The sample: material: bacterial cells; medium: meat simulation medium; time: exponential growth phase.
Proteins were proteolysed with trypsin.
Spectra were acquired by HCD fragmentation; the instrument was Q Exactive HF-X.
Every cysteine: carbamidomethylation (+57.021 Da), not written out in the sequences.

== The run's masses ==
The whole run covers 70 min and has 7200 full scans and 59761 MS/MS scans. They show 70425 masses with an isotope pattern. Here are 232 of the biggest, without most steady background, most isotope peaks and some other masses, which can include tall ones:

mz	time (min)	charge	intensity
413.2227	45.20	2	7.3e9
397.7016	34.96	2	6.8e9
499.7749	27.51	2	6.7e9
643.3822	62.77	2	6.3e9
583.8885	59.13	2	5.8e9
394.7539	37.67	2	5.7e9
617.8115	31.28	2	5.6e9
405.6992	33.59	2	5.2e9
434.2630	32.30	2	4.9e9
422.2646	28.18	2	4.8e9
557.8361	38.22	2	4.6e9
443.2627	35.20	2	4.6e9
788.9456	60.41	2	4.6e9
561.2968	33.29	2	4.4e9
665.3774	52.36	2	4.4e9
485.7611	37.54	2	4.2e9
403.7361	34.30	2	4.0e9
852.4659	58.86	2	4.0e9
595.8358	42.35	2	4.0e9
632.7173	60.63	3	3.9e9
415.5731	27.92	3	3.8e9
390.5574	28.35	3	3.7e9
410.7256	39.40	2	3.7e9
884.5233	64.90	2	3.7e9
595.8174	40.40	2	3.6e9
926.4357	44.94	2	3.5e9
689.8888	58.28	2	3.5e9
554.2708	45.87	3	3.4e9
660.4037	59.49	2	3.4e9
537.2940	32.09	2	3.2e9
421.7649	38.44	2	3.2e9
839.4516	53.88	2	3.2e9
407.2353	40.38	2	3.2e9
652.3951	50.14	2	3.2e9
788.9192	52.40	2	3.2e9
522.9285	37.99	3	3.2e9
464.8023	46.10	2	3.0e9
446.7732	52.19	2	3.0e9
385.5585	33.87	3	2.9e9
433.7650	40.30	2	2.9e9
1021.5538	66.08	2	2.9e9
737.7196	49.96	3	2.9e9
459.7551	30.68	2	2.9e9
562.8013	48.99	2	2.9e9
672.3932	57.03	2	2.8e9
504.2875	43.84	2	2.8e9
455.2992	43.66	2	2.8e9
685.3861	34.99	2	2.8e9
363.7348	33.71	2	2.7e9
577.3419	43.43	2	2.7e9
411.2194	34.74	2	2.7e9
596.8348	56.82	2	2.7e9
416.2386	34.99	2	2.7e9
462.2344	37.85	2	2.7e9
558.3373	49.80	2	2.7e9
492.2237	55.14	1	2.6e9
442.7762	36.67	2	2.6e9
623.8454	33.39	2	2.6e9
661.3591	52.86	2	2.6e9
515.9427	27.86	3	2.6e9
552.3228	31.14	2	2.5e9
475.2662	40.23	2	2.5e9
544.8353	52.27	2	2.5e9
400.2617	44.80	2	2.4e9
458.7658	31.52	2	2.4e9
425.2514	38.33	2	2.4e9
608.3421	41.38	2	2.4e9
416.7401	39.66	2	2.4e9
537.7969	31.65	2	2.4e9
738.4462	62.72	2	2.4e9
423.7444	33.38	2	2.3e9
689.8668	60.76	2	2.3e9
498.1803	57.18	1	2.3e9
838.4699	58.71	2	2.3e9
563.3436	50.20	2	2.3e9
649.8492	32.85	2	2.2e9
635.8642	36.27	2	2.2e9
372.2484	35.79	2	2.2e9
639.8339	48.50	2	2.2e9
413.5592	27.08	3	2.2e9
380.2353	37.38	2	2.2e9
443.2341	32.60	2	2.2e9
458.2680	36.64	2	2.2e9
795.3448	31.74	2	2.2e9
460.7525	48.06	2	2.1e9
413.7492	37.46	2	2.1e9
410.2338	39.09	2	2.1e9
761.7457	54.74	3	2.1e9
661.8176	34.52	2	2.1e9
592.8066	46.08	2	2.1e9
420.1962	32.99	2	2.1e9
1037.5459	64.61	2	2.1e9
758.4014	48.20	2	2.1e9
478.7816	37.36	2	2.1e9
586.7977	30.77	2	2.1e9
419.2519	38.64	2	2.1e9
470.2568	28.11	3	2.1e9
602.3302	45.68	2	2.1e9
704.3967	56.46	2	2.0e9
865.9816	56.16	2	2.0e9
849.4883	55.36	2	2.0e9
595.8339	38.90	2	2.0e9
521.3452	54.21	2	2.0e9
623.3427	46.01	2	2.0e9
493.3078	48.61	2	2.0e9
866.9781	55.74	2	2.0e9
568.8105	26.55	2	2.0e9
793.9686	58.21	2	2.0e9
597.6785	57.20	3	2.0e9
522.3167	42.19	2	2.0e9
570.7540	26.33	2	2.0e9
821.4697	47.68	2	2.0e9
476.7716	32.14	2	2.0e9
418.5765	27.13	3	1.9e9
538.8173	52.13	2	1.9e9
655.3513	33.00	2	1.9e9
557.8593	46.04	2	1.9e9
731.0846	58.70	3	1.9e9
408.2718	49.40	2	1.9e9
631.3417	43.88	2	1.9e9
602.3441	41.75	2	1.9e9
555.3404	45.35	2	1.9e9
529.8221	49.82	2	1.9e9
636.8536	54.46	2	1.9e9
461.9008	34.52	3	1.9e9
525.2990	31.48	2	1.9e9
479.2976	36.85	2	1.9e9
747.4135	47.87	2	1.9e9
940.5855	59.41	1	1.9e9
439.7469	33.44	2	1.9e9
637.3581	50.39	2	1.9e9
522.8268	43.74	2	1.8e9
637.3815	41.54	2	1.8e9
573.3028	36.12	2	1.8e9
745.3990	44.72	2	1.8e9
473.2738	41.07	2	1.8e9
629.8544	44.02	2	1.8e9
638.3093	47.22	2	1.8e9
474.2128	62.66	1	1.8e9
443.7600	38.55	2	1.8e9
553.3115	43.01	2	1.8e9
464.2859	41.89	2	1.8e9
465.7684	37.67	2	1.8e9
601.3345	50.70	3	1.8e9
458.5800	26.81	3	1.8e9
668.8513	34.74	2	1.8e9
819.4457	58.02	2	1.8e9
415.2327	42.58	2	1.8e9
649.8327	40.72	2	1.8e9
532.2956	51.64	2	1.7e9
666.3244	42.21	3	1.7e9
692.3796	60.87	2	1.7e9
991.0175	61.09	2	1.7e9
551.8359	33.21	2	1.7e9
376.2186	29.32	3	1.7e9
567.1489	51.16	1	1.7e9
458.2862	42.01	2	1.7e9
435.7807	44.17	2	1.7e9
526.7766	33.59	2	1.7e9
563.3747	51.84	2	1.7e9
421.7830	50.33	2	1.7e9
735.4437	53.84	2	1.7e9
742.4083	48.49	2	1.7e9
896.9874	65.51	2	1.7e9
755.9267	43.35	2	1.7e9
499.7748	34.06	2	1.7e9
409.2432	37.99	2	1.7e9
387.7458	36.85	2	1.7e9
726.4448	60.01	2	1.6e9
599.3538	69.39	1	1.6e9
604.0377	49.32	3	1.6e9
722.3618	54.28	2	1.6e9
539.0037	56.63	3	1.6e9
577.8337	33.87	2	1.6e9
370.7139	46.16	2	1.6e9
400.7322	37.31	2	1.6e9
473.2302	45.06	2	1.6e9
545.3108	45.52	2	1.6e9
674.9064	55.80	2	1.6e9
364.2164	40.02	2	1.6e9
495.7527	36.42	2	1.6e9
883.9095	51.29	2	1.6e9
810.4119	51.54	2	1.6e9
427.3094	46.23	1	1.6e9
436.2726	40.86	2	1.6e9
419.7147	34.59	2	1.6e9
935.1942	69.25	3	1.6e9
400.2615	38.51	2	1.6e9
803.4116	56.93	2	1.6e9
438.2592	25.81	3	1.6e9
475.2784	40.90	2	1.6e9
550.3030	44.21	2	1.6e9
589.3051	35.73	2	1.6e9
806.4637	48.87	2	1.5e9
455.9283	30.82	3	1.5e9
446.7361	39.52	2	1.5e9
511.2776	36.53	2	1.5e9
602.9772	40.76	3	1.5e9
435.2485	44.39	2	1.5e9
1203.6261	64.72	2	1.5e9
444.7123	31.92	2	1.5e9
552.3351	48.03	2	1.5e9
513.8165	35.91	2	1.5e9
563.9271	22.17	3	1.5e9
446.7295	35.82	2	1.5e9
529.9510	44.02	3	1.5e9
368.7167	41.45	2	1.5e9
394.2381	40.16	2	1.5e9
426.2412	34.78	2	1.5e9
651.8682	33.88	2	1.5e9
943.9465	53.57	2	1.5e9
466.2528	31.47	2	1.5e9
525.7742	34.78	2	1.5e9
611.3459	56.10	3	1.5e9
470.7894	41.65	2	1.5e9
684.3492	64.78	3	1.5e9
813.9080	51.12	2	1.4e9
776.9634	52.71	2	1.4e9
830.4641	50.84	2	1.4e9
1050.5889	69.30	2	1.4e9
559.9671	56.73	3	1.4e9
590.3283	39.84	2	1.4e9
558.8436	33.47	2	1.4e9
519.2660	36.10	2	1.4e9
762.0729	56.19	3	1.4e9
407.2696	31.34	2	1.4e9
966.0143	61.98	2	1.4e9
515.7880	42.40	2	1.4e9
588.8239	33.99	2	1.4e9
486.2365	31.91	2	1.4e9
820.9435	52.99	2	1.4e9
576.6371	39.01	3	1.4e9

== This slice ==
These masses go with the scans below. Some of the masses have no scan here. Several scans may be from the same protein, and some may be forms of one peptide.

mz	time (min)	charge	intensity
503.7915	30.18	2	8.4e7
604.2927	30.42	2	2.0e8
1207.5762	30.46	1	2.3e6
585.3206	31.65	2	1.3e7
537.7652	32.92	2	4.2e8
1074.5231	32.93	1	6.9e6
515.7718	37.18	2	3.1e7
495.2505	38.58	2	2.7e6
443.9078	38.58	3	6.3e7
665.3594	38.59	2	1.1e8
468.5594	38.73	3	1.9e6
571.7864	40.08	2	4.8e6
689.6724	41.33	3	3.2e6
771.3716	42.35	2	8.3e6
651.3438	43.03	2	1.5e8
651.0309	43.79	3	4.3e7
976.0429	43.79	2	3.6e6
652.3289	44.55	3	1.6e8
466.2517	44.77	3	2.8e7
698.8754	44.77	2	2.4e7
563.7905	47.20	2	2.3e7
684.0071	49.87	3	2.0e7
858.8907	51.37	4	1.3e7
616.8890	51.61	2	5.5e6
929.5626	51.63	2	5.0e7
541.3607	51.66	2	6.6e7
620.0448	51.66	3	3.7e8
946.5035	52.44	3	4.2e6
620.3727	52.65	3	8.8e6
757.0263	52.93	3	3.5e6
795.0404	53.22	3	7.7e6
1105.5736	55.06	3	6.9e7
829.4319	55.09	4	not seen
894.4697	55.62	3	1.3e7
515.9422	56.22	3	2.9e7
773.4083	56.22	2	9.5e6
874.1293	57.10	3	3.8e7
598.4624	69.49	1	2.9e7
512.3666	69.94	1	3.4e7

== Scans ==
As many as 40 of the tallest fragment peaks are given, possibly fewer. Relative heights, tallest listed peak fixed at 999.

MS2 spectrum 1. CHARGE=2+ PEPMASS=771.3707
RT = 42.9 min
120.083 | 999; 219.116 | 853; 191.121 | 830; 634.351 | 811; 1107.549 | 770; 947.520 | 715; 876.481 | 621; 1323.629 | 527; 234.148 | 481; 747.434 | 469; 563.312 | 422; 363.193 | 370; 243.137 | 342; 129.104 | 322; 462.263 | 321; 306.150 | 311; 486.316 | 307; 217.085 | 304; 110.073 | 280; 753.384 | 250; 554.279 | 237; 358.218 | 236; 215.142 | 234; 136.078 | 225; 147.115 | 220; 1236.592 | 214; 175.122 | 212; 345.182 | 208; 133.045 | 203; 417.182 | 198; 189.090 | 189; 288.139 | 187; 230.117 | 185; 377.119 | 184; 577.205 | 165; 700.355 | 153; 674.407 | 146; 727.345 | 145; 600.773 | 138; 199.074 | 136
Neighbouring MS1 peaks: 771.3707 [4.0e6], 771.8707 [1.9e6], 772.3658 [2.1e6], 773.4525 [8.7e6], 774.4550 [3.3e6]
Ranked matches:
1. FASECAEIATVESK, 99%
Protein: Translation initiation factor IF-3 (infC, A0A291KE11)
Fragment assignments: 147.115 is y1; 234.148 is y2; 363.193 is y3; 462.263 is y4; 563.312 is y5; 634.351 is y6; 747.434 is y7; 876.481 is y8; 947.520 is y9; 1107.549 is y10; 554.279 is y10++; 1236.592 is y11; 1323.629 is y12; 219.116 is b2; 306.150 is b3; 129.104 is y1-H2O; 345.182 is y3-H2O; 288.139 is b3-H2O; 417.182 is b4-H2O; 191.121 is a2; 189.090 is int. SE-CO; 199.074 is int. SE-H2O; 215.142 is int. EI-CO; 217.085 is int. SE; 243.137 is int. EI; 377.119 is int. SEC; 120.083 is imm(F); 133.045 is imm(C(cam))

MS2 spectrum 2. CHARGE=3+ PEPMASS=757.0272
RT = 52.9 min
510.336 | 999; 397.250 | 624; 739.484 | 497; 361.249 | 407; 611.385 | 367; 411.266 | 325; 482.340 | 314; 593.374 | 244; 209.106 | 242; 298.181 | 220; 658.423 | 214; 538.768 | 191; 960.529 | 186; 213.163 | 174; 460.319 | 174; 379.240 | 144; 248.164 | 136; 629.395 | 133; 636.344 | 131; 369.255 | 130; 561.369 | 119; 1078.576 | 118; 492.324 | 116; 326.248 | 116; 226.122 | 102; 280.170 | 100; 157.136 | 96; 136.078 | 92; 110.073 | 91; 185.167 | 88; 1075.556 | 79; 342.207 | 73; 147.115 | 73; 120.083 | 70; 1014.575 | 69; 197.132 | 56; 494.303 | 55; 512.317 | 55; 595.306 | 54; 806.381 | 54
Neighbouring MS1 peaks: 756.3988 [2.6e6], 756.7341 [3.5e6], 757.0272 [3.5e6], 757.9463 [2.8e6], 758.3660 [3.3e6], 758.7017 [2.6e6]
Ranked matches:
1. AIPQIDVFGEDDYTYEEHK, 40%
Protein: Aspartate-semialdehyde dehydrogenase (asd, A0A1D2LWF2), if the peptide is right
Fragment assignments: 147.115 is y1; 806.381 is y6; 157.136 is a2; 110.073 is imm(H); 120.083 is imm(F); 136.078 is imm(Y)

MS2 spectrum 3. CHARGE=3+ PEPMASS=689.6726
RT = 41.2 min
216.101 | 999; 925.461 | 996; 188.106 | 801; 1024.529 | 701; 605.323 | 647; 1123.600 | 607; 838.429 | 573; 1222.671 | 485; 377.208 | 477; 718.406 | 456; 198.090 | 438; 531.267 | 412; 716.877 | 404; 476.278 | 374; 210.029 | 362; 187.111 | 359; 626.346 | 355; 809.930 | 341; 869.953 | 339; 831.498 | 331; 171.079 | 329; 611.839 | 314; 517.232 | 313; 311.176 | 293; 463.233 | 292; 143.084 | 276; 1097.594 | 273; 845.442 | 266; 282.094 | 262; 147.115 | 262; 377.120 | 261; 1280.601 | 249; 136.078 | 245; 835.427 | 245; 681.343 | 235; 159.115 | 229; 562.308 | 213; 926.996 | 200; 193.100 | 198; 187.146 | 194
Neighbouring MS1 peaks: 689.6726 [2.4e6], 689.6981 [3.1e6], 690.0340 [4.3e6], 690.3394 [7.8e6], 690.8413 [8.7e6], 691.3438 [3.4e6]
Ranked matches:
1. DNM[Oxidation]ASVAENLAVHEVHGTR with an M+1 precursor, 90%
Protein: PF03932 family protein CutC (cutC, A0A1D2LQ14)
Fragment assignments: 835.427 is y7; 716.877 is y13++; 809.930 is y15++; 845.442 is y16++; 377.120 is b3; 681.343 is y6-NH3

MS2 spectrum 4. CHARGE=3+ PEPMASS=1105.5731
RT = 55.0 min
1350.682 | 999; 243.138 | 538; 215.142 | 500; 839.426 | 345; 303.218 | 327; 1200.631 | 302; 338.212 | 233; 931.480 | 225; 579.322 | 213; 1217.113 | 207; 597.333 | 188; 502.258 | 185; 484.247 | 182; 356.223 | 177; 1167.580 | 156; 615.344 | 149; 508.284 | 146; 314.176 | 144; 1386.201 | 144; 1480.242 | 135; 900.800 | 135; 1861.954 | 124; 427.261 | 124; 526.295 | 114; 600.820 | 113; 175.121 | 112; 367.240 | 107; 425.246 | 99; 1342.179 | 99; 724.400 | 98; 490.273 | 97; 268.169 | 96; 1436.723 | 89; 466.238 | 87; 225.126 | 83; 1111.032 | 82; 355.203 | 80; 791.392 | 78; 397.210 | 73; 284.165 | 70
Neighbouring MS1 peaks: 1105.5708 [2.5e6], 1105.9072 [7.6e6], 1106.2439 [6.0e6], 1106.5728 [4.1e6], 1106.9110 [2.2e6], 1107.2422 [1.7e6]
Ranked matches:
1. EILSTAPGIVLEDDPATQTYPQALNCVDKR, 90%
Protein: Aspartate-semialdehyde dehydrogenase (asd, A0A1D2LWF2)
Fragment assignments: 175.121 is y1; 303.218 is y2; 791.392 is y6; 1200.631 is y10; 600.820 is y10++; 1861.954 is y16; 931.480 is y16++; 1111.032 is y19++; 1167.580 is y20++; 1217.113 is y21++; 1350.682 is y24++; 1386.201 is y25++; 1436.723 is y26++; 1480.242 is y27++; 243.138 is b2; 356.223 is b3; 615.344 is b6; 1342.179 is y24-NH3++; 225.126 is b2-H2O; 338.212 is b3-H2O; 425.246 is b4-H2O; 526.295 is b5-H2O; 597.333 is b6-H2O; 215.142 is a2; 268.169 is int. PGI; 367.240 is int. PGIV

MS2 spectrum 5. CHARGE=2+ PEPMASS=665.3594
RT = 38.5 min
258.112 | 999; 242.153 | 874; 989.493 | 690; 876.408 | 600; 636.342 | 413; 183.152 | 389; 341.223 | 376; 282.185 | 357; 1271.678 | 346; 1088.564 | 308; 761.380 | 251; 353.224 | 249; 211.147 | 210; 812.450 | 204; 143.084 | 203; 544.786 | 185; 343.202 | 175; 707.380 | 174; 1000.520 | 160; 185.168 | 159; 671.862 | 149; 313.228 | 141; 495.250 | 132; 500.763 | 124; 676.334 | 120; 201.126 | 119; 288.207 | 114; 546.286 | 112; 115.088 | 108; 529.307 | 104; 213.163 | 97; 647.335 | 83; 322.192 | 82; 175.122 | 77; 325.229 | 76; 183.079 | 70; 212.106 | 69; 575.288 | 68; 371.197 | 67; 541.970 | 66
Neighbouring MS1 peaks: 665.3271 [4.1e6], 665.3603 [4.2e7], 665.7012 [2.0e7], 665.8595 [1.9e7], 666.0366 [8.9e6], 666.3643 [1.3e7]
Ranked matches:
1. GAIVIDNTSHFR, 99%
Protein: Aspartate-semialdehyde dehydrogenase (asd, A0A1D2LWF2)
Fragment assignments: 175.122 is y1; 322.192 is y2; 546.286 is y4; 647.335 is y5; 761.380 is y6; 876.408 is y7; 989.493 is y8; 495.250 is y8++; 1088.564 is y9; 544.786 is y9++; 242.153 is b3; 341.223 is b4; 313.228 is a4; 185.168 is int. IV-CO; 213.163 is int. IV
Probably mixed in: AADLPIAAPSANTSGKPSPTK (3+), giving 143.084 is b2; 258.112 is b3; 371.197 is b4; 529.307 is y5; 1271.678 is y13

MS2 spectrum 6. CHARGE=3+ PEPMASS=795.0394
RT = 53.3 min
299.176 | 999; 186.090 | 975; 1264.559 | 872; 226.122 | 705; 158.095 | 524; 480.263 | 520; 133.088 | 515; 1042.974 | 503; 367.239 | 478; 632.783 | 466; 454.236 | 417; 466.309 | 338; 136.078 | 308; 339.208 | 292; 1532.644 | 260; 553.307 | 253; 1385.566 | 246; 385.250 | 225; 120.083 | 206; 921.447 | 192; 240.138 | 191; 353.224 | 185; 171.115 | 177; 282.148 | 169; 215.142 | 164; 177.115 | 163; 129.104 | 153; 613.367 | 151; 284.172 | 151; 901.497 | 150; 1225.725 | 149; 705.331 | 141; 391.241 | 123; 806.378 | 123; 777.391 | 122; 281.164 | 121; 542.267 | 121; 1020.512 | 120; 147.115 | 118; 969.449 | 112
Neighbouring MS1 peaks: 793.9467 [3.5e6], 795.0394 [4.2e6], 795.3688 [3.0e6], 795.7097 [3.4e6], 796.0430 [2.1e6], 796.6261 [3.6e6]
Ranked matches:
1. NAIPQIDVFGEDDYTYEEHK, 99%
Protein: Aspartate-semialdehyde dehydrogenase (asd, A0A1D2LWF2)
Fragment assignments: 147.115 is y1; 284.172 is y2; 542.267 is y4; 705.331 is y5; 806.378 is y6; 969.449 is y7; 1385.566 is y11; 1532.644 is y12; 1042.974 is y17++; 186.090 is b2; 299.176 is b3; 129.104 is y1-H2O; 281.164 is b3-H2O; 282.148 is b3-NH3; 158.095 is a2; 226.122 is int. PQ; 339.208 is int. IPQ; 454.236 is int. PQID; 553.307 is int. PQIDV; 120.083 is imm(F); 136.078 is imm(Y)

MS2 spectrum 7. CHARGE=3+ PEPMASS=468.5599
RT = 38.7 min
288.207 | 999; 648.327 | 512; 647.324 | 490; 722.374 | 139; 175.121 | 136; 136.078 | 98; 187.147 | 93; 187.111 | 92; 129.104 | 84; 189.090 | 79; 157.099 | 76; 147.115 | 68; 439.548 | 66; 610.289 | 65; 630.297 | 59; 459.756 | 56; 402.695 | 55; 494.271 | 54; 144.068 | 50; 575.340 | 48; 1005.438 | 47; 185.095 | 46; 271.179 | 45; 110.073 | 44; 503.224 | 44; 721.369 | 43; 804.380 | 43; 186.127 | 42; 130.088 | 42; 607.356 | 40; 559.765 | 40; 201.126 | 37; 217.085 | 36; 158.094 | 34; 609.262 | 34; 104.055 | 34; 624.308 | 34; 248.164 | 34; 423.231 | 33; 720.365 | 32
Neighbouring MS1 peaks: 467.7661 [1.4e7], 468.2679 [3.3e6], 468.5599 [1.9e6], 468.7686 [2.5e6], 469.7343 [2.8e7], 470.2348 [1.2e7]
Ranked matches:
1. SPTIDEHDFNTK, 90%
Protein: Translation initiation factor IF-3 (infC, A0A291KE11)
Fragment assignments: 147.115 is y1; 248.164 is y2; 624.308 is y5; 1005.438 is y8; 503.224 is y8++; 559.765 is y9++; 610.289 is y10++; 439.548 is y11+++; 185.095 is b2; 129.104 is y1-H2O; 130.088 is y1-NH3; 157.099 is a2; 110.073 is imm(H)

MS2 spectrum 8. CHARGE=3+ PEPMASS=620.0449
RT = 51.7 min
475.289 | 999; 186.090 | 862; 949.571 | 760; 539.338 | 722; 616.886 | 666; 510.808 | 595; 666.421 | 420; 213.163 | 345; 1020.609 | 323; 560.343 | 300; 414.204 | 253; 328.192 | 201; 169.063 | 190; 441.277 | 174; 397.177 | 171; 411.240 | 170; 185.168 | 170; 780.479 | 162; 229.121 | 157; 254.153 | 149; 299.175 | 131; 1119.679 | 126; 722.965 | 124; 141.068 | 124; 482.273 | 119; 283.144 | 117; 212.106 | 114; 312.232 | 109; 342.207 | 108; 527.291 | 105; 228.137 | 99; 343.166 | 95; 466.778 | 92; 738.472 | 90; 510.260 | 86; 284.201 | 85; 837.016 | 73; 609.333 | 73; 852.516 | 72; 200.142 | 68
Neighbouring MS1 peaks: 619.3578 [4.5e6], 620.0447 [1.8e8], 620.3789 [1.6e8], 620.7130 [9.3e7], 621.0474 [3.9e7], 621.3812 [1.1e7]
Ranked matches:
1. ANLDLVLVAPNAKPPVAR, 99%
Protein: Translation initiation factor IF-3 (infC, A0A291KE11)
Fragment assignments: 539.338 is y5; 738.472 is y7; 852.516 is y8; 949.571 is y9; 475.289 is y9++; 1020.609 is y10; 510.808 is y10++; 1119.679 is y11; 560.343 is y11++; 616.886 is y12++; 666.421 is y13++; 722.965 is y14++; 780.479 is y15++; 837.016 is y16++; 186.090 is b2; 299.175 is b3; 414.204 is b4; 527.291 is b5; 466.778 is y9-NH3++; 169.063 is b2-NH3; 397.177 is b4-NH3; 510.260 is b5-NH3; 609.333 is b6-NH3; 185.168 is int. LV-CO; 200.142 is int. AK; 212.106 is int. PN; 213.163 is int. LV; 228.137 is int. NL; 229.121 is int. LD; 283.144 is int. APN; 284.201 is int. LVA; 312.232 is int. VLV; 328.192 is int. DLV; 342.207 is int. LDL; 343.166 is int. NLD; 411.240 is int. PNAK; 441.277 is int. LDLV

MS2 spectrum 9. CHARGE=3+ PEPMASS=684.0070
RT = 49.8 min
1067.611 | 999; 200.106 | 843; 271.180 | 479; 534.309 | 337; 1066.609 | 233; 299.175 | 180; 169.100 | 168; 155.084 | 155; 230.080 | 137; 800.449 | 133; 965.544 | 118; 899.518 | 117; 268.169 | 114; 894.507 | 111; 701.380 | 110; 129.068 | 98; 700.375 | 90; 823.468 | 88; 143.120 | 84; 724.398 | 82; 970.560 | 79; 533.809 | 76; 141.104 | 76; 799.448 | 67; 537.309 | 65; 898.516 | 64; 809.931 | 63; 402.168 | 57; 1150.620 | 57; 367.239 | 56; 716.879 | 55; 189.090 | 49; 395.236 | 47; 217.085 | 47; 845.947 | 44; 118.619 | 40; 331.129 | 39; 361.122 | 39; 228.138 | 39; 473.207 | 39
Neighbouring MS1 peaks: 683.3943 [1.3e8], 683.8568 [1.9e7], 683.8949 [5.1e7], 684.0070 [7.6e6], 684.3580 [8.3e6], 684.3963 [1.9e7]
Ranked matches:
1. DNMASVAENLAVHEVHGTR, 60%
Protein: PF03932 family protein CutC (cutC, A0A1D2LQ14), if the peptide is right
Fragment assignments: 716.879 is y13++; 809.931 is y15++; 230.080 is b2; 361.122 is b3

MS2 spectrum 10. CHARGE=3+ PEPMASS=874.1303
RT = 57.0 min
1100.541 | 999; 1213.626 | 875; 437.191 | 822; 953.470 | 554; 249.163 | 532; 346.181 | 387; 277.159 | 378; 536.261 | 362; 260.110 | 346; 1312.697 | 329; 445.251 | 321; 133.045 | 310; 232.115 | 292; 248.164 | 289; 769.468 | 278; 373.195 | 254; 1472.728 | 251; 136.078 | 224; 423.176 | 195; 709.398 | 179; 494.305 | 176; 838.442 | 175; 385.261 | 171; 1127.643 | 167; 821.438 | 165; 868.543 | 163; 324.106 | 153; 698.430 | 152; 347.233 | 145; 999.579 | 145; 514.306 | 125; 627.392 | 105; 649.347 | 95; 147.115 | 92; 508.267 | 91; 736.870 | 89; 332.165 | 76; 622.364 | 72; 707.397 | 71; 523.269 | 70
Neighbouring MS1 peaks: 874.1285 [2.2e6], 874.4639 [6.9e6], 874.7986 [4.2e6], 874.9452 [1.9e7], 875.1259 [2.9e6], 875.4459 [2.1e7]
Ranked matches:
1. THNGIIANPNCSTIQMVAALEPIR, 90%
Protein: Aspartate-semialdehyde dehydrogenase (asd, A0A1D2LWF2)
Fragment assignments: 385.261 is y3; 514.306 is y4; 627.392 is y5; 698.430 is y6; 769.468 is y7; 868.543 is y8; 999.579 is y9; 1127.643 is y10; 523.269 is b5; 707.397 is b7; 821.438 is b8; 953.470 is b18-NH3++; 133.045 is imm(C(cam))

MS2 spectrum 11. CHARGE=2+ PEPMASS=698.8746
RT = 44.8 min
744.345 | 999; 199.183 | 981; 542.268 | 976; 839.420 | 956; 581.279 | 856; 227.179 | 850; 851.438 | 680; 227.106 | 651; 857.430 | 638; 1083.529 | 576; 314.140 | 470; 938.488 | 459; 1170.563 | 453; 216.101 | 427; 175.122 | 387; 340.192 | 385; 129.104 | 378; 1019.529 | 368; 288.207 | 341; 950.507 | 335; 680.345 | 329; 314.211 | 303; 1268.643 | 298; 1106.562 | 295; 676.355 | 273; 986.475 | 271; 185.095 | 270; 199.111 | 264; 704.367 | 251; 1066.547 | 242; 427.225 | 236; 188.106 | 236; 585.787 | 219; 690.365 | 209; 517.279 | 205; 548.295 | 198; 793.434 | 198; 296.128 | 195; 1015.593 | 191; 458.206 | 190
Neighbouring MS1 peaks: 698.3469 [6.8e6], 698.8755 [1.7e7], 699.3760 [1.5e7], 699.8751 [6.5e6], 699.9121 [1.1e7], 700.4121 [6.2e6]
Ranked matches:
1. KGNFVFSEAELR, 98%
Protein: PF03932 family protein CutC (cutC, A0A1D2LQ14)
Fragment assignments: 175.122 is y1; 288.207 is y2; 704.367 is y6; 851.438 is y7; 950.507 is y8; 1268.643 is y11; 676.355 is b6-NH3; 690.365 is parent-NH3++
Probably mixed in: LLSPELYGTM[Oxidation]TR (2+), giving 227.179 is b2; 314.211 is b3; 581.279 is y5; 744.345 is y6; 857.430 is y7; 986.475 is y8; 1083.529 is y9; 1170.563 is y10

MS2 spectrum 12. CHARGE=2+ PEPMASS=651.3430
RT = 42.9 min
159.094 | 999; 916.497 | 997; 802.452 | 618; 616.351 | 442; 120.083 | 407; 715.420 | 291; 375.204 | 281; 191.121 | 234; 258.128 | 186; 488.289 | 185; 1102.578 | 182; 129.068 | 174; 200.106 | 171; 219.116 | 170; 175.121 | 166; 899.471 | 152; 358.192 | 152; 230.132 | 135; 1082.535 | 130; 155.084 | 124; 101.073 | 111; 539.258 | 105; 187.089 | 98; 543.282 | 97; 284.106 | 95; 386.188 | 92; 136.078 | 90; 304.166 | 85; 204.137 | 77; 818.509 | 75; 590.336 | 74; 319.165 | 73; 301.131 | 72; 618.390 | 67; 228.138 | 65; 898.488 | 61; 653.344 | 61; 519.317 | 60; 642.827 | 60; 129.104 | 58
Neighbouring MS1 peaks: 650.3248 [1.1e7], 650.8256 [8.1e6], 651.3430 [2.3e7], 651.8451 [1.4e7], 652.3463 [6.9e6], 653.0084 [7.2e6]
Ranked matches:
1. GAAWNSVQIAER, 99%
Protein: Aspartate-semialdehyde dehydrogenase (asd, A0A1D2LWF2)
Fragment assignments: 175.121 is y1; 304.166 is y2; 375.204 is y3; 488.289 is y4; 616.351 is y5; 715.420 is y6; 802.452 is y7; 916.497 is y8; 1102.578 is y9; 129.068 is b2; 200.106 is b3; 386.188 is b4; 898.488 is y8-H2O; 899.471 is y8-NH3; 543.282 is y9-NH3++; 101.073 is a2; 358.192 is a4; 642.827 is parent-NH3++; 228.138 is int. VQ; 230.132 is int. AW-CO; 258.128 is int. AW; 301.131 is int. WN; 159.094 is imm(W)

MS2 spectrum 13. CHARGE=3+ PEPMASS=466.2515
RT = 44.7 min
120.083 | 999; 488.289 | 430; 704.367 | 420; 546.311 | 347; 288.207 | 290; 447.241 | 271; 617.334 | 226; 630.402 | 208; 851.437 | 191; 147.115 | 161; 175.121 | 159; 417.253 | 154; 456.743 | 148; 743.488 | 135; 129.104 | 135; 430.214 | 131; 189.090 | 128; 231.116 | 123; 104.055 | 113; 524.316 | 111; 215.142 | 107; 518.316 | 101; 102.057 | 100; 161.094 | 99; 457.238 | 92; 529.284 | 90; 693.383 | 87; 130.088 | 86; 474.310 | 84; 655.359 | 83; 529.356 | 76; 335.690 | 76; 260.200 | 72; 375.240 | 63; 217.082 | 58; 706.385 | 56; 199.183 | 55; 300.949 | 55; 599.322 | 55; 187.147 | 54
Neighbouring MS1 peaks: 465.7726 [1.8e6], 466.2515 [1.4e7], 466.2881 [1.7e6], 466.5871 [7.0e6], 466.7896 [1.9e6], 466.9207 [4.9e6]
Same neutral mass as scan 11, in a different charge state and at about the same time. Recurring here: that scan's y1, y2, y6 and y7.
Ranked matches:
1. KGNFVFSEAELR, 99%
Protein: PF03932 family protein CutC (cutC, A0A1D2LQ14)
Fragment assignments: 175.121 is y1; 288.207 is y2; 417.253 is y3; 488.289 is y4; 617.334 is y5; 704.367 is y6; 851.437 is y7; 447.241 is b4; 546.311 is b5; 693.383 is b6; 599.322 is y5-H2O; 430.214 is b4-NH3; 529.284 is b5-NH3; 518.316 is a5; 102.057 is imm(E); 120.083 is imm(F)

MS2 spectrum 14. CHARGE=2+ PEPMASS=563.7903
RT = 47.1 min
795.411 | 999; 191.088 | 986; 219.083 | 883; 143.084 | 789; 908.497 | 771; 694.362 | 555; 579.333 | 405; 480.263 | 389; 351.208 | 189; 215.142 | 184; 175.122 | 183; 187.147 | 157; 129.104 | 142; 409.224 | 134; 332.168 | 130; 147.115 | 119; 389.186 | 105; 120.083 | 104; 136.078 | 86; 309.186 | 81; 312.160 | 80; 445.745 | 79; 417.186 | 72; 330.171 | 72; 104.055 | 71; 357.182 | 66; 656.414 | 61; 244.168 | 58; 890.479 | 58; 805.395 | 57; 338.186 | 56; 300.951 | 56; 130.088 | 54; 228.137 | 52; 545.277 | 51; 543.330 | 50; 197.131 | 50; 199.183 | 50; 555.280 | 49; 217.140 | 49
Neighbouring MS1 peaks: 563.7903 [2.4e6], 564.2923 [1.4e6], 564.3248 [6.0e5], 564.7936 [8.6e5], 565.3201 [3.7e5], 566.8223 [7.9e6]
Ranked matches:
1. SMLTDVAAYR, 99%
Protein: PF03932 family protein CutC (cutC, A0A1D2LQ14)
Fragment assignments: 175.122 is y1; 338.186 is y2; 409.224 is y3; 480.263 is y4; 579.333 is y5; 694.362 is y6; 795.411 is y7; 908.497 is y8; 219.083 is b2; 332.168 is b3; 890.479 is y8-H2O; 445.745 is y8-H2O++; 191.088 is a2; 555.280 is parent-NH3++; 143.084 is int. AA; 187.147 is int. LT-CO; 197.131 is int. LT-H2O; 215.142 is int. LT; 312.160 is int. LTD-H2O; 330.171 is int. LTD; 357.182 is int. DVAA; 104.055 is imm(M); 136.078 is imm(Y)

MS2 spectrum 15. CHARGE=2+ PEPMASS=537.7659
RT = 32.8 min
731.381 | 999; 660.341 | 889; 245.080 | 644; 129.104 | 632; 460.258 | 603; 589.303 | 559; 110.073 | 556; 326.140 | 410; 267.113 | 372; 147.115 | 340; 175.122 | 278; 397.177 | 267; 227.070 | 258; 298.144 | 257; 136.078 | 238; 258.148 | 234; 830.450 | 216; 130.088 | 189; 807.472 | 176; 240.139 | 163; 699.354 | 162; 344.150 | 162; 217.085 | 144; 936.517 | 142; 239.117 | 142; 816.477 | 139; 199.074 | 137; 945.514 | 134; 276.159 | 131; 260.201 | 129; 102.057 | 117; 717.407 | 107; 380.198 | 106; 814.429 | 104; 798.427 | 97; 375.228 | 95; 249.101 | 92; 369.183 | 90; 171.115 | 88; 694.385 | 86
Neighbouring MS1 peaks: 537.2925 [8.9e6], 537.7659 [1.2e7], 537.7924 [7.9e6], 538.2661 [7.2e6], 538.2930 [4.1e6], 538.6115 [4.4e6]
Ranked matches:
1. EDVAAEGLDR, 99%
Protein: Aspartyl/glutamyl-tRNA(Asn/Gln) amidotransferase subunit C (gatC, A0A1D2KBY5)
Fragment assignments: 175.122 is y1; 460.258 is y4; 589.303 is y5; 660.341 is y6; 731.381 is y7; 830.450 is y8; 245.080 is b2; 344.150 is b3; 227.070 is b2-H2O; 326.140 is b3-H2O; 397.177 is b4-H2O; 102.057 is a1; 217.085 is a2; 171.115 is int. VA
Probably mixed in: HEIVGYVEK (2+), giving 147.115 is y1; 267.113 is b2; 276.159 is y2; 375.228 is y3; 380.198 is b3; 694.385 is y6; 699.354 is b6; 798.427 is b7; 807.472 is y7; 936.517 is y8

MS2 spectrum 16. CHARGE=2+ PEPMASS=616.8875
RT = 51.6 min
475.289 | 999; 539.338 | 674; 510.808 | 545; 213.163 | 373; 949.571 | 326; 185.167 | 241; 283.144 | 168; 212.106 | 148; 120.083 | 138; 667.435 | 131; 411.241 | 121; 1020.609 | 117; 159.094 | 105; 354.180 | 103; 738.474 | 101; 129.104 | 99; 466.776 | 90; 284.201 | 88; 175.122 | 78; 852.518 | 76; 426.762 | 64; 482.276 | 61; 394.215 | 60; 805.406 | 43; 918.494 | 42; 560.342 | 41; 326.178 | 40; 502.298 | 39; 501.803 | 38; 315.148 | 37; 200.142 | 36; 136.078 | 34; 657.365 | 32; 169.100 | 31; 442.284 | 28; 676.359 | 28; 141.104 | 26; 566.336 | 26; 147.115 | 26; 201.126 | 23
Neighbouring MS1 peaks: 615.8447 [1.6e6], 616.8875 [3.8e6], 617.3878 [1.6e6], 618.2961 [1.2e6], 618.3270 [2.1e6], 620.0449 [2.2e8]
Against scan 8, this peptide measures about 625.35 Da lighter. Shared peaks include that scan's y5, y7, y8, y9, y9++, y10, y10++ and y11++.
Ranked matches:
1. LVAPNAKPPVAR, 99%
Protein: Translation initiation factor IF-3 (infC, A0A291KE11)
Fragment assignments: 175.122 is y1; 442.284 is y4; 539.338 is y5; 667.435 is y6; 738.474 is y7; 852.518 is y8; 426.762 is y8++; 949.571 is y9; 475.289 is y9++; 1020.609 is y10; 510.808 is y10++; 560.342 is y11++; 213.163 is b2; 284.201 is b3; 566.336 is b6; 466.776 is y9-NH3++; 502.298 is y10-NH3++; 185.167 is a2; 141.104 is int. AP-CO; 169.100 is int. AP; 200.142 is int. AK; 212.106 is int. PN; 283.144 is int. APN; 354.180 is int. APNA; 411.241 is int. PNAK

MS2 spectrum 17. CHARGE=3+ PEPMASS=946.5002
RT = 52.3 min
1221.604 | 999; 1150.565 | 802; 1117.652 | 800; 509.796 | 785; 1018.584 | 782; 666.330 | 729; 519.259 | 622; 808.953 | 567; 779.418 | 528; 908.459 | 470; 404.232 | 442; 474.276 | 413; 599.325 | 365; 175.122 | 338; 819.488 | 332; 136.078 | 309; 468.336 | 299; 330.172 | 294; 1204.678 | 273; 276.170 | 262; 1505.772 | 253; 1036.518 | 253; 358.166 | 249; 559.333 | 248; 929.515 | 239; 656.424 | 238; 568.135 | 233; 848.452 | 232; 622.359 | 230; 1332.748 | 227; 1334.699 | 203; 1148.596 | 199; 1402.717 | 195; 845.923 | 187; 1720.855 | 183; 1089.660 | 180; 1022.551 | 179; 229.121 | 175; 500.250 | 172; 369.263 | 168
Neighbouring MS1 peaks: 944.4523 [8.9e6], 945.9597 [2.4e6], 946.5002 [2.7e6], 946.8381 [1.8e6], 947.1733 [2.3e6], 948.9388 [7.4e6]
Ranked matches:
1. RVIVSTYQAVSGAGNLANQELFDQTR, 99%
Protein: Aspartate-semialdehyde dehydrogenase (asd, A0A1D2LWF2)
Fragment assignments: 175.122 is y1; 276.170 is y2; 404.232 is y3; 519.259 is y4; 666.330 is y5; 779.418 is y6; 908.459 is y7; 1036.518 is y8; 1150.565 is y9; 1221.604 is y10; 1334.699 is y11; 1720.855 is y16; 369.263 is b3; 468.336 is b4; 656.424 is b6; 819.488 is b7; 474.276 is b8++; 1018.584 is b9; 509.796 is b9++; 1117.652 is b10; 559.333 is b10++; 1204.678 is b11; 1332.748 is b13; 808.953 is b16++; 622.359 is b12-H2O++; 1089.660 is a10; 136.078 is imm(Y)

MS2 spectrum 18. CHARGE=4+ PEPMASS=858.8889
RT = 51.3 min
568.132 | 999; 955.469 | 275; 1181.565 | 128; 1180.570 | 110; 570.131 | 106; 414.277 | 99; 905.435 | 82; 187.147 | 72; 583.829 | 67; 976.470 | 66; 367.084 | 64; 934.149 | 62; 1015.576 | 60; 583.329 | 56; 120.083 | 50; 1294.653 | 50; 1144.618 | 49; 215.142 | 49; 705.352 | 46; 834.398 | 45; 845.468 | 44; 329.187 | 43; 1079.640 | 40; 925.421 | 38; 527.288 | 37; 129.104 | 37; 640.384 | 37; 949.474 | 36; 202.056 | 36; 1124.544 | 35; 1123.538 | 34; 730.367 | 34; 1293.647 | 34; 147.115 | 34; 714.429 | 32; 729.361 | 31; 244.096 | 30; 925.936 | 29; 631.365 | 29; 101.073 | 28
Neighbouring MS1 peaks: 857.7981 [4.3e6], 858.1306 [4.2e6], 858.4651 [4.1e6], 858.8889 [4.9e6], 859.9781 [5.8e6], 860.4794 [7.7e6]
Ranked matches: not identified

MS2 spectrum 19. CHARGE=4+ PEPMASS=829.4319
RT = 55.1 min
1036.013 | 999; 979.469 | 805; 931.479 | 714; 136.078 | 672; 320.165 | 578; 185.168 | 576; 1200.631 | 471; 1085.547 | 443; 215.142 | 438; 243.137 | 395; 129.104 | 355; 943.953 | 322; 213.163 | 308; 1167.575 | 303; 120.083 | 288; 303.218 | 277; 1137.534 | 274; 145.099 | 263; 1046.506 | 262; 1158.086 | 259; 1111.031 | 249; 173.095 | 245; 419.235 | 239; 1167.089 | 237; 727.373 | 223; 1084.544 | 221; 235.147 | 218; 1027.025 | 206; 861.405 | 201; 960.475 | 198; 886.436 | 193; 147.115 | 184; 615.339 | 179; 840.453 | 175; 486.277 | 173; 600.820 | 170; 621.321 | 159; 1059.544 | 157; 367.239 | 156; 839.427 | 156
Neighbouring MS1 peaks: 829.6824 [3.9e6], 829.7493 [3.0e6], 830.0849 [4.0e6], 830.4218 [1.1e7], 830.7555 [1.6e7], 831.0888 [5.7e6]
Same neutral mass as scan 4, in a different charge state and at about the same time. Recurring here: scan 4's b2, b6, y2, y10, y10++, y16++, y19++ and y20++.
Ranked matches:
1. EILSTAPGIVLEDDPATQTYPQALNCVDKR, 90%
Protein: Aspartate-semialdehyde dehydrogenase (asd, A0A1D2LWF2)
Fragment assignments: 303.218 is y2; 1200.631 is y10; 600.820 is y10++; 931.479 is y16++; 621.321 is y16+++; 1046.506 is y18++; 1111.031 is y19++; 1167.575 is y20++; 243.137 is b2; 615.339 is b6; 215.142 is a2; 367.239 is int. PGIV; 136.078 is imm(Y)
Probably mixed in: IPFQLVVGDEEVANK (2+), giving 147.115 is y1; 486.277 is b4; 861.405 is y8; 960.475 is y9; 1059.544 is y10

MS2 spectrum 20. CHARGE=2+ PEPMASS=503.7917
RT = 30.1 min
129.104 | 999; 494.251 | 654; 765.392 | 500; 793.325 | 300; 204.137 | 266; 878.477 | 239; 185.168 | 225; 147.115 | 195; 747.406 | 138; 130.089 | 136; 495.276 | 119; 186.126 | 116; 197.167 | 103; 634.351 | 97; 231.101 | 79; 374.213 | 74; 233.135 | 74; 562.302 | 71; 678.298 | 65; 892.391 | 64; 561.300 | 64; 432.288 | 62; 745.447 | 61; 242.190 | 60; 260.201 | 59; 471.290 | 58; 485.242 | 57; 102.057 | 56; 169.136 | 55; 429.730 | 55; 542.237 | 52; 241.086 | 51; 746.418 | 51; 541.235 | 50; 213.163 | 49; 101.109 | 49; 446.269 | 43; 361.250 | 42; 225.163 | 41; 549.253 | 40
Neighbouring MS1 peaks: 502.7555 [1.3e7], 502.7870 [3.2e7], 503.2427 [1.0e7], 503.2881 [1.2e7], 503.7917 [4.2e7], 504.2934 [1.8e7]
Ranked matches:
1. KIMSDATLK, 99%
Protein: Aspartate-semialdehyde dehydrogenase (asd, A0A1D2LWF2)
Fragment assignments: 147.115 is y1; 260.201 is y2; 361.250 is y3; 432.288 is y4; 634.351 is y6; 765.392 is y7; 878.477 is y8; 242.190 is b2; 129.104 is y1-H2O; 130.089 is y1-NH3; 225.163 is b2-NH3; 101.109 is a1; 495.276 is parent-NH3++

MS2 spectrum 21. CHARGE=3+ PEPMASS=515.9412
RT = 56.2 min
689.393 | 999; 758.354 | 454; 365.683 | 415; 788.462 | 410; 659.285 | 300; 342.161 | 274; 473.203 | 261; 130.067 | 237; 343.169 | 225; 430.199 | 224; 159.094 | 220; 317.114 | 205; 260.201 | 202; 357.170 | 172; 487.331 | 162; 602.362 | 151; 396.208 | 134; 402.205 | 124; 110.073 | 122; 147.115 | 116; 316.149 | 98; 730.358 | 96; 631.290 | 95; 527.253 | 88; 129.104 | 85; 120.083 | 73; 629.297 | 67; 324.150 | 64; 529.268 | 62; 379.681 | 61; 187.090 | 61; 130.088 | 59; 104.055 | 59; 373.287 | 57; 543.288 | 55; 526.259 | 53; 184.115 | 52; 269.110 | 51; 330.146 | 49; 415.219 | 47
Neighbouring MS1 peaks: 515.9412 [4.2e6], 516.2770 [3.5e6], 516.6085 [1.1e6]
Ranked matches:
1. GFHMWVVSDNLLK, 99%
Protein: Aspartate-semialdehyde dehydrogenase (asd, A0A1D2LWF2)
Fragment assignments: 147.115 is y1; 260.201 is y2; 373.287 is y3; 487.331 is y4; 602.362 is y5; 689.393 is y6; 788.462 is y7; 342.161 is b3; 473.203 is b4; 659.285 is b5; 330.146 is b5++; 758.354 is b6; 379.681 is b6++; 129.104 is y1-H2O; 130.088 is y1-NH3; 187.090 is b2-H2O; 324.150 is b3-H2O; 631.290 is a5; 730.358 is a6; 269.110 is int. HM; 317.114 is int. SDN; 430.199 is int. SDNL; 104.055 is imm(M); 110.073 is imm(H); 120.083 is imm(F); 159.094 is imm(W)

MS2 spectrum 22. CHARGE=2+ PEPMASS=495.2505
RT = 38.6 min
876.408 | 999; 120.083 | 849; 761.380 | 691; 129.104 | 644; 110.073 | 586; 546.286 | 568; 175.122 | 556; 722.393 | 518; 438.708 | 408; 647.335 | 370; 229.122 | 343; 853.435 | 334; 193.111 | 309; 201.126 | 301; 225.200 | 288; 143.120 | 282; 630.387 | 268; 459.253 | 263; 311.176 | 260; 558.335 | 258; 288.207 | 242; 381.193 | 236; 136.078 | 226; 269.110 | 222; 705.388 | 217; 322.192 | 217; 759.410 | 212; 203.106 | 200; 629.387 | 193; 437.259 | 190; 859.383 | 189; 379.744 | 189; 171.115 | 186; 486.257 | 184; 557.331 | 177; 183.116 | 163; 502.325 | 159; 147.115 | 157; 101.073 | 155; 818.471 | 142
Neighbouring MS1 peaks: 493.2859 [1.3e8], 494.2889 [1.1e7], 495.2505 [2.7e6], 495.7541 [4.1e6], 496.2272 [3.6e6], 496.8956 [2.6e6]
Relative to scan 5, the neutral mass is about 340.22 Da lighter. The peaks in common include that scan's y1, y2, y4, y5, y6 and y7.
Ranked matches:
1. IDNTSHFR, 99%
Protein: Aspartate-semialdehyde dehydrogenase (asd, A0A1D2LWF2)
Fragment assignments: 175.122 is y1; 322.192 is y2; 459.253 is y3; 546.286 is y4; 647.335 is y5; 761.380 is y6; 381.193 is y6++; 876.408 is y7; 438.708 is y7++; 229.122 is b2; 859.383 is y7-NH3; 201.126 is a2; 110.073 is imm(H); 120.083 is imm(F)

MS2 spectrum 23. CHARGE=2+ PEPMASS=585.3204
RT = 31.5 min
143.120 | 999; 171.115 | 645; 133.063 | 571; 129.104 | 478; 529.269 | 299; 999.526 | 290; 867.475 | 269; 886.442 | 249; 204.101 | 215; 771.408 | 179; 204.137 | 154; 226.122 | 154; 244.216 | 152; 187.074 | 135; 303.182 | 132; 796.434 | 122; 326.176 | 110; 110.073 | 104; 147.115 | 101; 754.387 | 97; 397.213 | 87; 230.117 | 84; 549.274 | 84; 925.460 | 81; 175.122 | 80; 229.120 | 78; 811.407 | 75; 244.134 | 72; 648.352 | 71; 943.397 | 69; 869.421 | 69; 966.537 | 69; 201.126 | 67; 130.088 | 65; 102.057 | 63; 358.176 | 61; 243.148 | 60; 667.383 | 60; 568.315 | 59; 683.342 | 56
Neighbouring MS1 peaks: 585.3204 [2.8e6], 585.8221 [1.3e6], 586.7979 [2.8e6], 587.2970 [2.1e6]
Ranked matches:
1. AVLDNKPVEAN, 98%
Protein: Aspartate-semialdehyde dehydrogenase (asd, A0A1D2LWF2)
Fragment assignments: 133.063 is y1; 204.101 is y2; 529.269 is y5; 771.408 is y7; 886.442 is y8; 999.526 is y9; 171.115 is b2; 966.537 is b9; 187.074 is y2-NH3; 754.387 is y7-NH3; 869.421 is y8-NH3; 143.120 is a2; 201.126 is int. LD-CO; 229.120 is int. LD; 243.148 is int. NK; 326.176 is int. PVE; 358.176 is int. DNK; 397.213 is int. PVEA; 102.057 is imm(E)

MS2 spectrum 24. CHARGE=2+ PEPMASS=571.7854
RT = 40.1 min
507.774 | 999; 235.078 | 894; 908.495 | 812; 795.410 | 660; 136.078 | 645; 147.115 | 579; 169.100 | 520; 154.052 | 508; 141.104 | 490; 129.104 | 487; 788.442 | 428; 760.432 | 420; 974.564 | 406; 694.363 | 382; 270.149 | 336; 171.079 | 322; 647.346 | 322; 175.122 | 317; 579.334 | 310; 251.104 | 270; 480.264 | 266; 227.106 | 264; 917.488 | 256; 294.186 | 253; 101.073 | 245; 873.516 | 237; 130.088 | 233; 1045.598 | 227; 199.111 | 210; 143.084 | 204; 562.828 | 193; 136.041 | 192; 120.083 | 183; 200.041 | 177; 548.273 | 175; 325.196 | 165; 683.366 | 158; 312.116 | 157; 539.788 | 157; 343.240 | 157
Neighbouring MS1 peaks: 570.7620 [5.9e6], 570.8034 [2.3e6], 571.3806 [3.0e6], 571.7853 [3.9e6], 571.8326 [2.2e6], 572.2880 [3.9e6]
Relative to scan 14, the neutral mass is about 15.99 Da heavier. Recurring here: that scan's y1, y4, y5, y6, y7 and y8. Moved by the same mass: scan 14's b2 to 235.078.
Ranked matches:
1. SM[Oxidation]LTDVAAYR, 99%
Protein: PF03932 family protein CutC (cutC, A0A1D2LQ14)
Fragment assignments: 175.122 is y1; 480.264 is y4; 579.334 is y5; 694.363 is y6; 795.410 is y7; 908.495 is y8; 235.078 is b2; 171.079 is b2-CH4SO; 539.788 is parent-CH4SO++; 136.078 is imm(Y)

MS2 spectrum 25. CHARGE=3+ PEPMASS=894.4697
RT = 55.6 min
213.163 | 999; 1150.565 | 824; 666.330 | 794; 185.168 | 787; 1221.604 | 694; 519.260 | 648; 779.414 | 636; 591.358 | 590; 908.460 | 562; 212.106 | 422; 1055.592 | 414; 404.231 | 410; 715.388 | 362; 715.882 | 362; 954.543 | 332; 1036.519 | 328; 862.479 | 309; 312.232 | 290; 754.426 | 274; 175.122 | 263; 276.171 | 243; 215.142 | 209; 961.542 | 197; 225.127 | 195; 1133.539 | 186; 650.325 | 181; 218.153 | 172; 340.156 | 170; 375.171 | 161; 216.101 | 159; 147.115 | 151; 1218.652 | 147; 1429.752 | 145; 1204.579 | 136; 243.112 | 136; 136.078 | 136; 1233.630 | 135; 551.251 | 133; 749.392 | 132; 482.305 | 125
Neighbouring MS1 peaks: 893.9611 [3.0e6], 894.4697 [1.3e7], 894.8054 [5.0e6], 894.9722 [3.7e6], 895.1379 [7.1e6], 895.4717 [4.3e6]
Compared with scan 17, this peptide measures about 156.09 Da lighter. The peaks in common include scan 17's y3, y4, y5, y6, y7, y8, y9 and y10. Moved by the same mass: that scan's b9 to 862.479 (b8 here), b10 to 961.542 (b9 here).
Ranked matches:
1. VIVSTYQAVSGAGNLANQELFDQTR, 99%
Protein: Aspartate-semialdehyde dehydrogenase (asd, A0A1D2LWF2)
Fragment assignments: 175.122 is y1; 276.171 is y2; 404.231 is y3; 519.260 is y4; 666.330 is y5; 779.414 is y6; 908.460 is y7; 1036.519 is y8; 1150.565 is y9; 1221.604 is y10; 213.163 is b2; 312.232 is b3; 862.479 is b8; 961.542 is b9; 1133.539 is y9-NH3; 1204.579 is y10-NH3; 482.305 is b5-H2O; 185.168 is a2; 216.101 is int. SGA; 243.112 is int. NQ; 136.078 is imm(Y)
Probably mixed in: ELDPNYTSLYPYLAK (2+), giving 147.115 is y1; 218.153 is y2; 591.358 is y5; 754.426 is y6; 954.543 is y8; 1055.592 is y9; 1218.652 is y10; 1429.752 is y12

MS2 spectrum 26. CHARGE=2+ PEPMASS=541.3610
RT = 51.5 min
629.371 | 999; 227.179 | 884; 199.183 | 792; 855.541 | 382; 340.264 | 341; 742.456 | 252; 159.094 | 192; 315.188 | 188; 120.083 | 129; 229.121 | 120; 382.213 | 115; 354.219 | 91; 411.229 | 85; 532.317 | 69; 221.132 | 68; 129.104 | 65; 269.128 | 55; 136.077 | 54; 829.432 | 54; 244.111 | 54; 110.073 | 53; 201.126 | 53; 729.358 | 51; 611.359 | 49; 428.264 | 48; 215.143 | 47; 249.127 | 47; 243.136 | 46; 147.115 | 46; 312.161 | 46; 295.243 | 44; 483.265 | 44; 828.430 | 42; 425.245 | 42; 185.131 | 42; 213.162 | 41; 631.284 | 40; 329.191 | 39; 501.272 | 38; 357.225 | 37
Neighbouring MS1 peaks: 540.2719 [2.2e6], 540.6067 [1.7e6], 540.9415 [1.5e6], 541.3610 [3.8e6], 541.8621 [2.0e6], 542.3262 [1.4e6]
Ranked matches:
1. LIILPGGGITK, 99%
Protein: PF03932 family protein CutC (cutC, A0A1D2LQ14)
Fragment assignments: 147.115 is y1; 532.317 is y6; 629.371 is y7; 315.188 is y7++; 742.456 is y8; 855.541 is y9; 227.179 is b2; 340.264 is b3; 129.104 is y1-H2O; 611.359 is y7-H2O; 199.183 is a2; 215.143 is int. IT; 269.128 is int. PGGG; 382.213 is int. PGGGI; 483.265 is int. PGGGIT

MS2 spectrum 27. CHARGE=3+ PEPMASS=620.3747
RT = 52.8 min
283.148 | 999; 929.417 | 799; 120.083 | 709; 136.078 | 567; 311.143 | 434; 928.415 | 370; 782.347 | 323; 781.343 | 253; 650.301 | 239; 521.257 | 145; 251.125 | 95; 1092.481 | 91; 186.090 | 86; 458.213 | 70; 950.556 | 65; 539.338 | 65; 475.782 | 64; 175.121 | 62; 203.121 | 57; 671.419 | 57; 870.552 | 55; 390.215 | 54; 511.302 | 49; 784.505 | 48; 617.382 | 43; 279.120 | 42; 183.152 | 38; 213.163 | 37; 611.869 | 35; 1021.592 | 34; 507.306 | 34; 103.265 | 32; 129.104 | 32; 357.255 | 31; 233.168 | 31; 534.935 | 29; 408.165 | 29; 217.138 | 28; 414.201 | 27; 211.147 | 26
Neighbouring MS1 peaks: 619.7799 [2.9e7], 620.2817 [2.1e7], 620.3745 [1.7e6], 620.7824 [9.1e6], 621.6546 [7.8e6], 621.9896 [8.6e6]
Relative to scan 8, this peptide measures about 0.99 Da heavier. Recurring here: that scan's b2, b4 and y5. Shifted by that mass, divided by the ion's charge: scan 8's y9 to 950.556, y9++ to 475.782, y10 to 1021.592, y10++ to 511.302, y12++ to 617.382.
Ranked matches:
1. ANLDLVLVAPN[Deamidated]AKPPVAR, 70%
Protein: Translation initiation factor IF-3 (infC, A0A291KE11), if the peptide is right
Fragment assignments: 175.121 is y1; 539.338 is y5; 950.556 is y9; 475.782 is y9++; 1021.592 is y10; 511.302 is y10++; 617.382 is y12++; 186.090 is b2; 414.201 is b4

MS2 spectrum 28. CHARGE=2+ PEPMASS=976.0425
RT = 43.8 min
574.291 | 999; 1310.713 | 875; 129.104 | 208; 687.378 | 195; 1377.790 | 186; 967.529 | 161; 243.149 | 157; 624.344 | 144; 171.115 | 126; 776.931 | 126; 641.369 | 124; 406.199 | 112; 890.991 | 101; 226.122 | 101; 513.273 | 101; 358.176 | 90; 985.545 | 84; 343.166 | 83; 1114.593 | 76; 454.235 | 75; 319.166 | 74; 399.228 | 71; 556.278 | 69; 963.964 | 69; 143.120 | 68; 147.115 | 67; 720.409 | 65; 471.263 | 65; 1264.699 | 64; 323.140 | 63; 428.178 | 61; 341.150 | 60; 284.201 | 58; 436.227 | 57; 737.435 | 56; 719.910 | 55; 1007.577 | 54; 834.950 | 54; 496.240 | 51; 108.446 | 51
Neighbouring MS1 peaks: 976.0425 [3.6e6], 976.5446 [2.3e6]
Compared with scan 23, the neutral mass is about 781.44 Da heavier. The peaks in common include that scan's b2. Shifted by that mass: scan 23's y2 to 985.545 (y10 here), y5 to 1310.713 (y13 here).
Ranked matches:
1. AVLDNKPVEANILPASGDK, 99%
Protein: Aspartate-semialdehyde dehydrogenase (asd, A0A1D2LWF2)
Fragment assignments: 147.115 is y1; 319.166 is y3; 406.199 is y4; 574.291 is y6; 687.378 is y7; 985.545 is y10; 1114.593 is y11; 1310.713 is y13; 719.910 is y14++; 776.931 is y15++; 890.991 is y17++; 171.115 is b2; 284.201 is b3; 399.228 is b4; 513.273 is b5; 641.369 is b6; 1264.699 is b12; 1377.790 is b13; 129.104 is y1-H2O; 556.278 is y6-H2O; 624.344 is b6-NH3; 720.409 is b7-H2O; 143.120 is a2; 967.529 is parent-NH3++; 243.149 is int. NK; 343.166 is int. LDN; 358.176 is int. DNK; 471.263 is int. LDNK

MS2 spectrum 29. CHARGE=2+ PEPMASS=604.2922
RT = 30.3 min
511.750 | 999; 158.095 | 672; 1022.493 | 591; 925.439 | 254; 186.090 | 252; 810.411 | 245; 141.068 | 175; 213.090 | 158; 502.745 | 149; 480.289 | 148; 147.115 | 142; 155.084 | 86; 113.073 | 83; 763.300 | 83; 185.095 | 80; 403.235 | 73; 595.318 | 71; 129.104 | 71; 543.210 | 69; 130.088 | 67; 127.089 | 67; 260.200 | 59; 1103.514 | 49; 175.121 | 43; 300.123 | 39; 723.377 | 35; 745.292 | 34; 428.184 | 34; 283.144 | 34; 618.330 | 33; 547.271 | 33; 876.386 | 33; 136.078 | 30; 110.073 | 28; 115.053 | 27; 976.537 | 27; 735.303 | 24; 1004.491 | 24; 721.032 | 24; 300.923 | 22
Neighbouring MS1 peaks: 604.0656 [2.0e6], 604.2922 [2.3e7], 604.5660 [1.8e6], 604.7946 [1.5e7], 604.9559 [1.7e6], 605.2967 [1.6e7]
Ranked matches:
1. NAPDSQDGYIK, 99%
Protein: Aspartyl/glutamyl-tRNA(Asn/Gln) amidotransferase subunit C (gatC, A0A1D2KBY5)
Fragment assignments: 147.115 is y1; 260.200 is y2; 480.289 is y4; 595.318 is y5; 723.377 is y6; 810.411 is y7; 925.439 is y8; 1022.493 is y9; 511.750 is y9++; 547.271 is y10++; 186.090 is b2; 283.144 is b3; 129.104 is y1-H2O; 130.088 is y1-NH3; 1004.491 is y9-H2O; 502.745 is y9-H2O++; 158.095 is a2; 185.095 is int. PD-CO; 213.090 is int. PD; 300.123 is int. PDS; 428.184 is int. PDSQ; 543.210 is int. PDSQD; 136.078 is imm(Y)

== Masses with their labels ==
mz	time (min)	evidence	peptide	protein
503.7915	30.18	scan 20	KIMSDATLK	asd
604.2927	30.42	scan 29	NAPDSQDGYIK	gatC
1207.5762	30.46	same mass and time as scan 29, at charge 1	NAPDSQDGYIK	gatC
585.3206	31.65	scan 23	AVLDNKPVEAN	asd
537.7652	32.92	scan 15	EDVAAEGLDR	gatC
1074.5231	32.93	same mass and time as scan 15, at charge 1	EDVAAEGLDR	gatC
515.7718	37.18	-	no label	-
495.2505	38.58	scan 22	IDNTSHFR	asd
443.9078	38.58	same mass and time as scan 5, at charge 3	GAIVIDNTSHFR	asd
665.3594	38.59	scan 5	GAIVIDNTSHFR	asd
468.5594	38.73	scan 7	SPTIDEHDFNTK	infC
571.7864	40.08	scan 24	SM[Oxidation]LTDVAAYR	cutC
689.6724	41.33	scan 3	DNM[Oxidation]ASVAENLAVHEVHGTR with an M+1 precursor	cutC
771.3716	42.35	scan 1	FASECAEIATVESK	infC
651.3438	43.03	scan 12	GAAWNSVQIAER	asd
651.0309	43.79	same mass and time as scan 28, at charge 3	AVLDNKPVEANILPASGDK	asd
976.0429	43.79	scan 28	AVLDNKPVEANILPASGDK	asd
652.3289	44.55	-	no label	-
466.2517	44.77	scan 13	KGNFVFSEAELR	cutC
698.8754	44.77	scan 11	KGNFVFSEAELR	cutC
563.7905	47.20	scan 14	SMLTDVAAYR	cutC
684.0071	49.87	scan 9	DNMASVAENLAVHEVHGTR (uncertain)	cutC, if the peptide is right
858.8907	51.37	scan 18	no label	-
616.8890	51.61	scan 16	LVAPNAKPPVAR	infC
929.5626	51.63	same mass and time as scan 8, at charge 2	ANLDLVLVAPNAKPPVAR	infC
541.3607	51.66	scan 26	LIILPGGGITK	cutC
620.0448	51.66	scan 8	ANLDLVLVAPNAKPPVAR	infC
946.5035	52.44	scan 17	RVIVSTYQAVSGAGNLANQELFDQTR	asd
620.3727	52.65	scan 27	ANLDLVLVAPN[Deamidated]AKPPVAR (uncertain)	infC, if the peptide is right
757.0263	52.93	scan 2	AIPQIDVFGEDDYTYEEHK (only a guess)	asd, if the peptide is right
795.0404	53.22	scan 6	NAIPQIDVFGEDDYTYEEHK	asd
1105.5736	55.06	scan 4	EILSTAPGIVLEDDPATQTYPQALNCVDKR	asd
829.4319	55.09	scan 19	EILSTAPGIVLEDDPATQTYPQALNCVDKR	asd
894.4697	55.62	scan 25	VIVSTYQAVSGAGNLANQELFDQTR	asd
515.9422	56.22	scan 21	GFHMWVVSDNLLK	asd
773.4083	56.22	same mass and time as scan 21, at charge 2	GFHMWVVSDNLLK	asd
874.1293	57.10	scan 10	THNGIIANPNCSTIQMVAALEPIR	asd
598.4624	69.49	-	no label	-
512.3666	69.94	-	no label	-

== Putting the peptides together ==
- Scans 1, 7, 8 and 16: 4 peptides of Translation initiation factor IF-3 (infC, A0A291KE11). These scans cover residues 65-82, 115-126 and 164-177 of its 194 residues. Scan 27 may belong here too.
- Scans 3, 11, 13, 14, 24 and 26: 4 peptides of PF03932 family protein CutC (cutC, A0A1D2LQ14). These scans cover residues 64-85 and 176-205 of its 207 residues. Scan 9 may belong here too.
- Scans 4, 5, 6, 10, 12, 17, 19, 20, 21, 22, 23, 25 and 28: 12 peptides of Aspartate-semialdehyde dehydrogenase (asd, A0A1D2LWF2). These scans cover residues 90-101, 120-143, 150-194, 202-221, 228-236, 270-299 and 315-339 of its 346 residues. Scan 2 may belong here too.
- Scans 15 and 29: 2 peptides of Aspartyl/glutamyl-tRNA(Asn/Gln) amidotransferase subunit C (gatC, A0A1D2KBY5). These scans cover residues 65-74 and 80-90 of its 96 residues.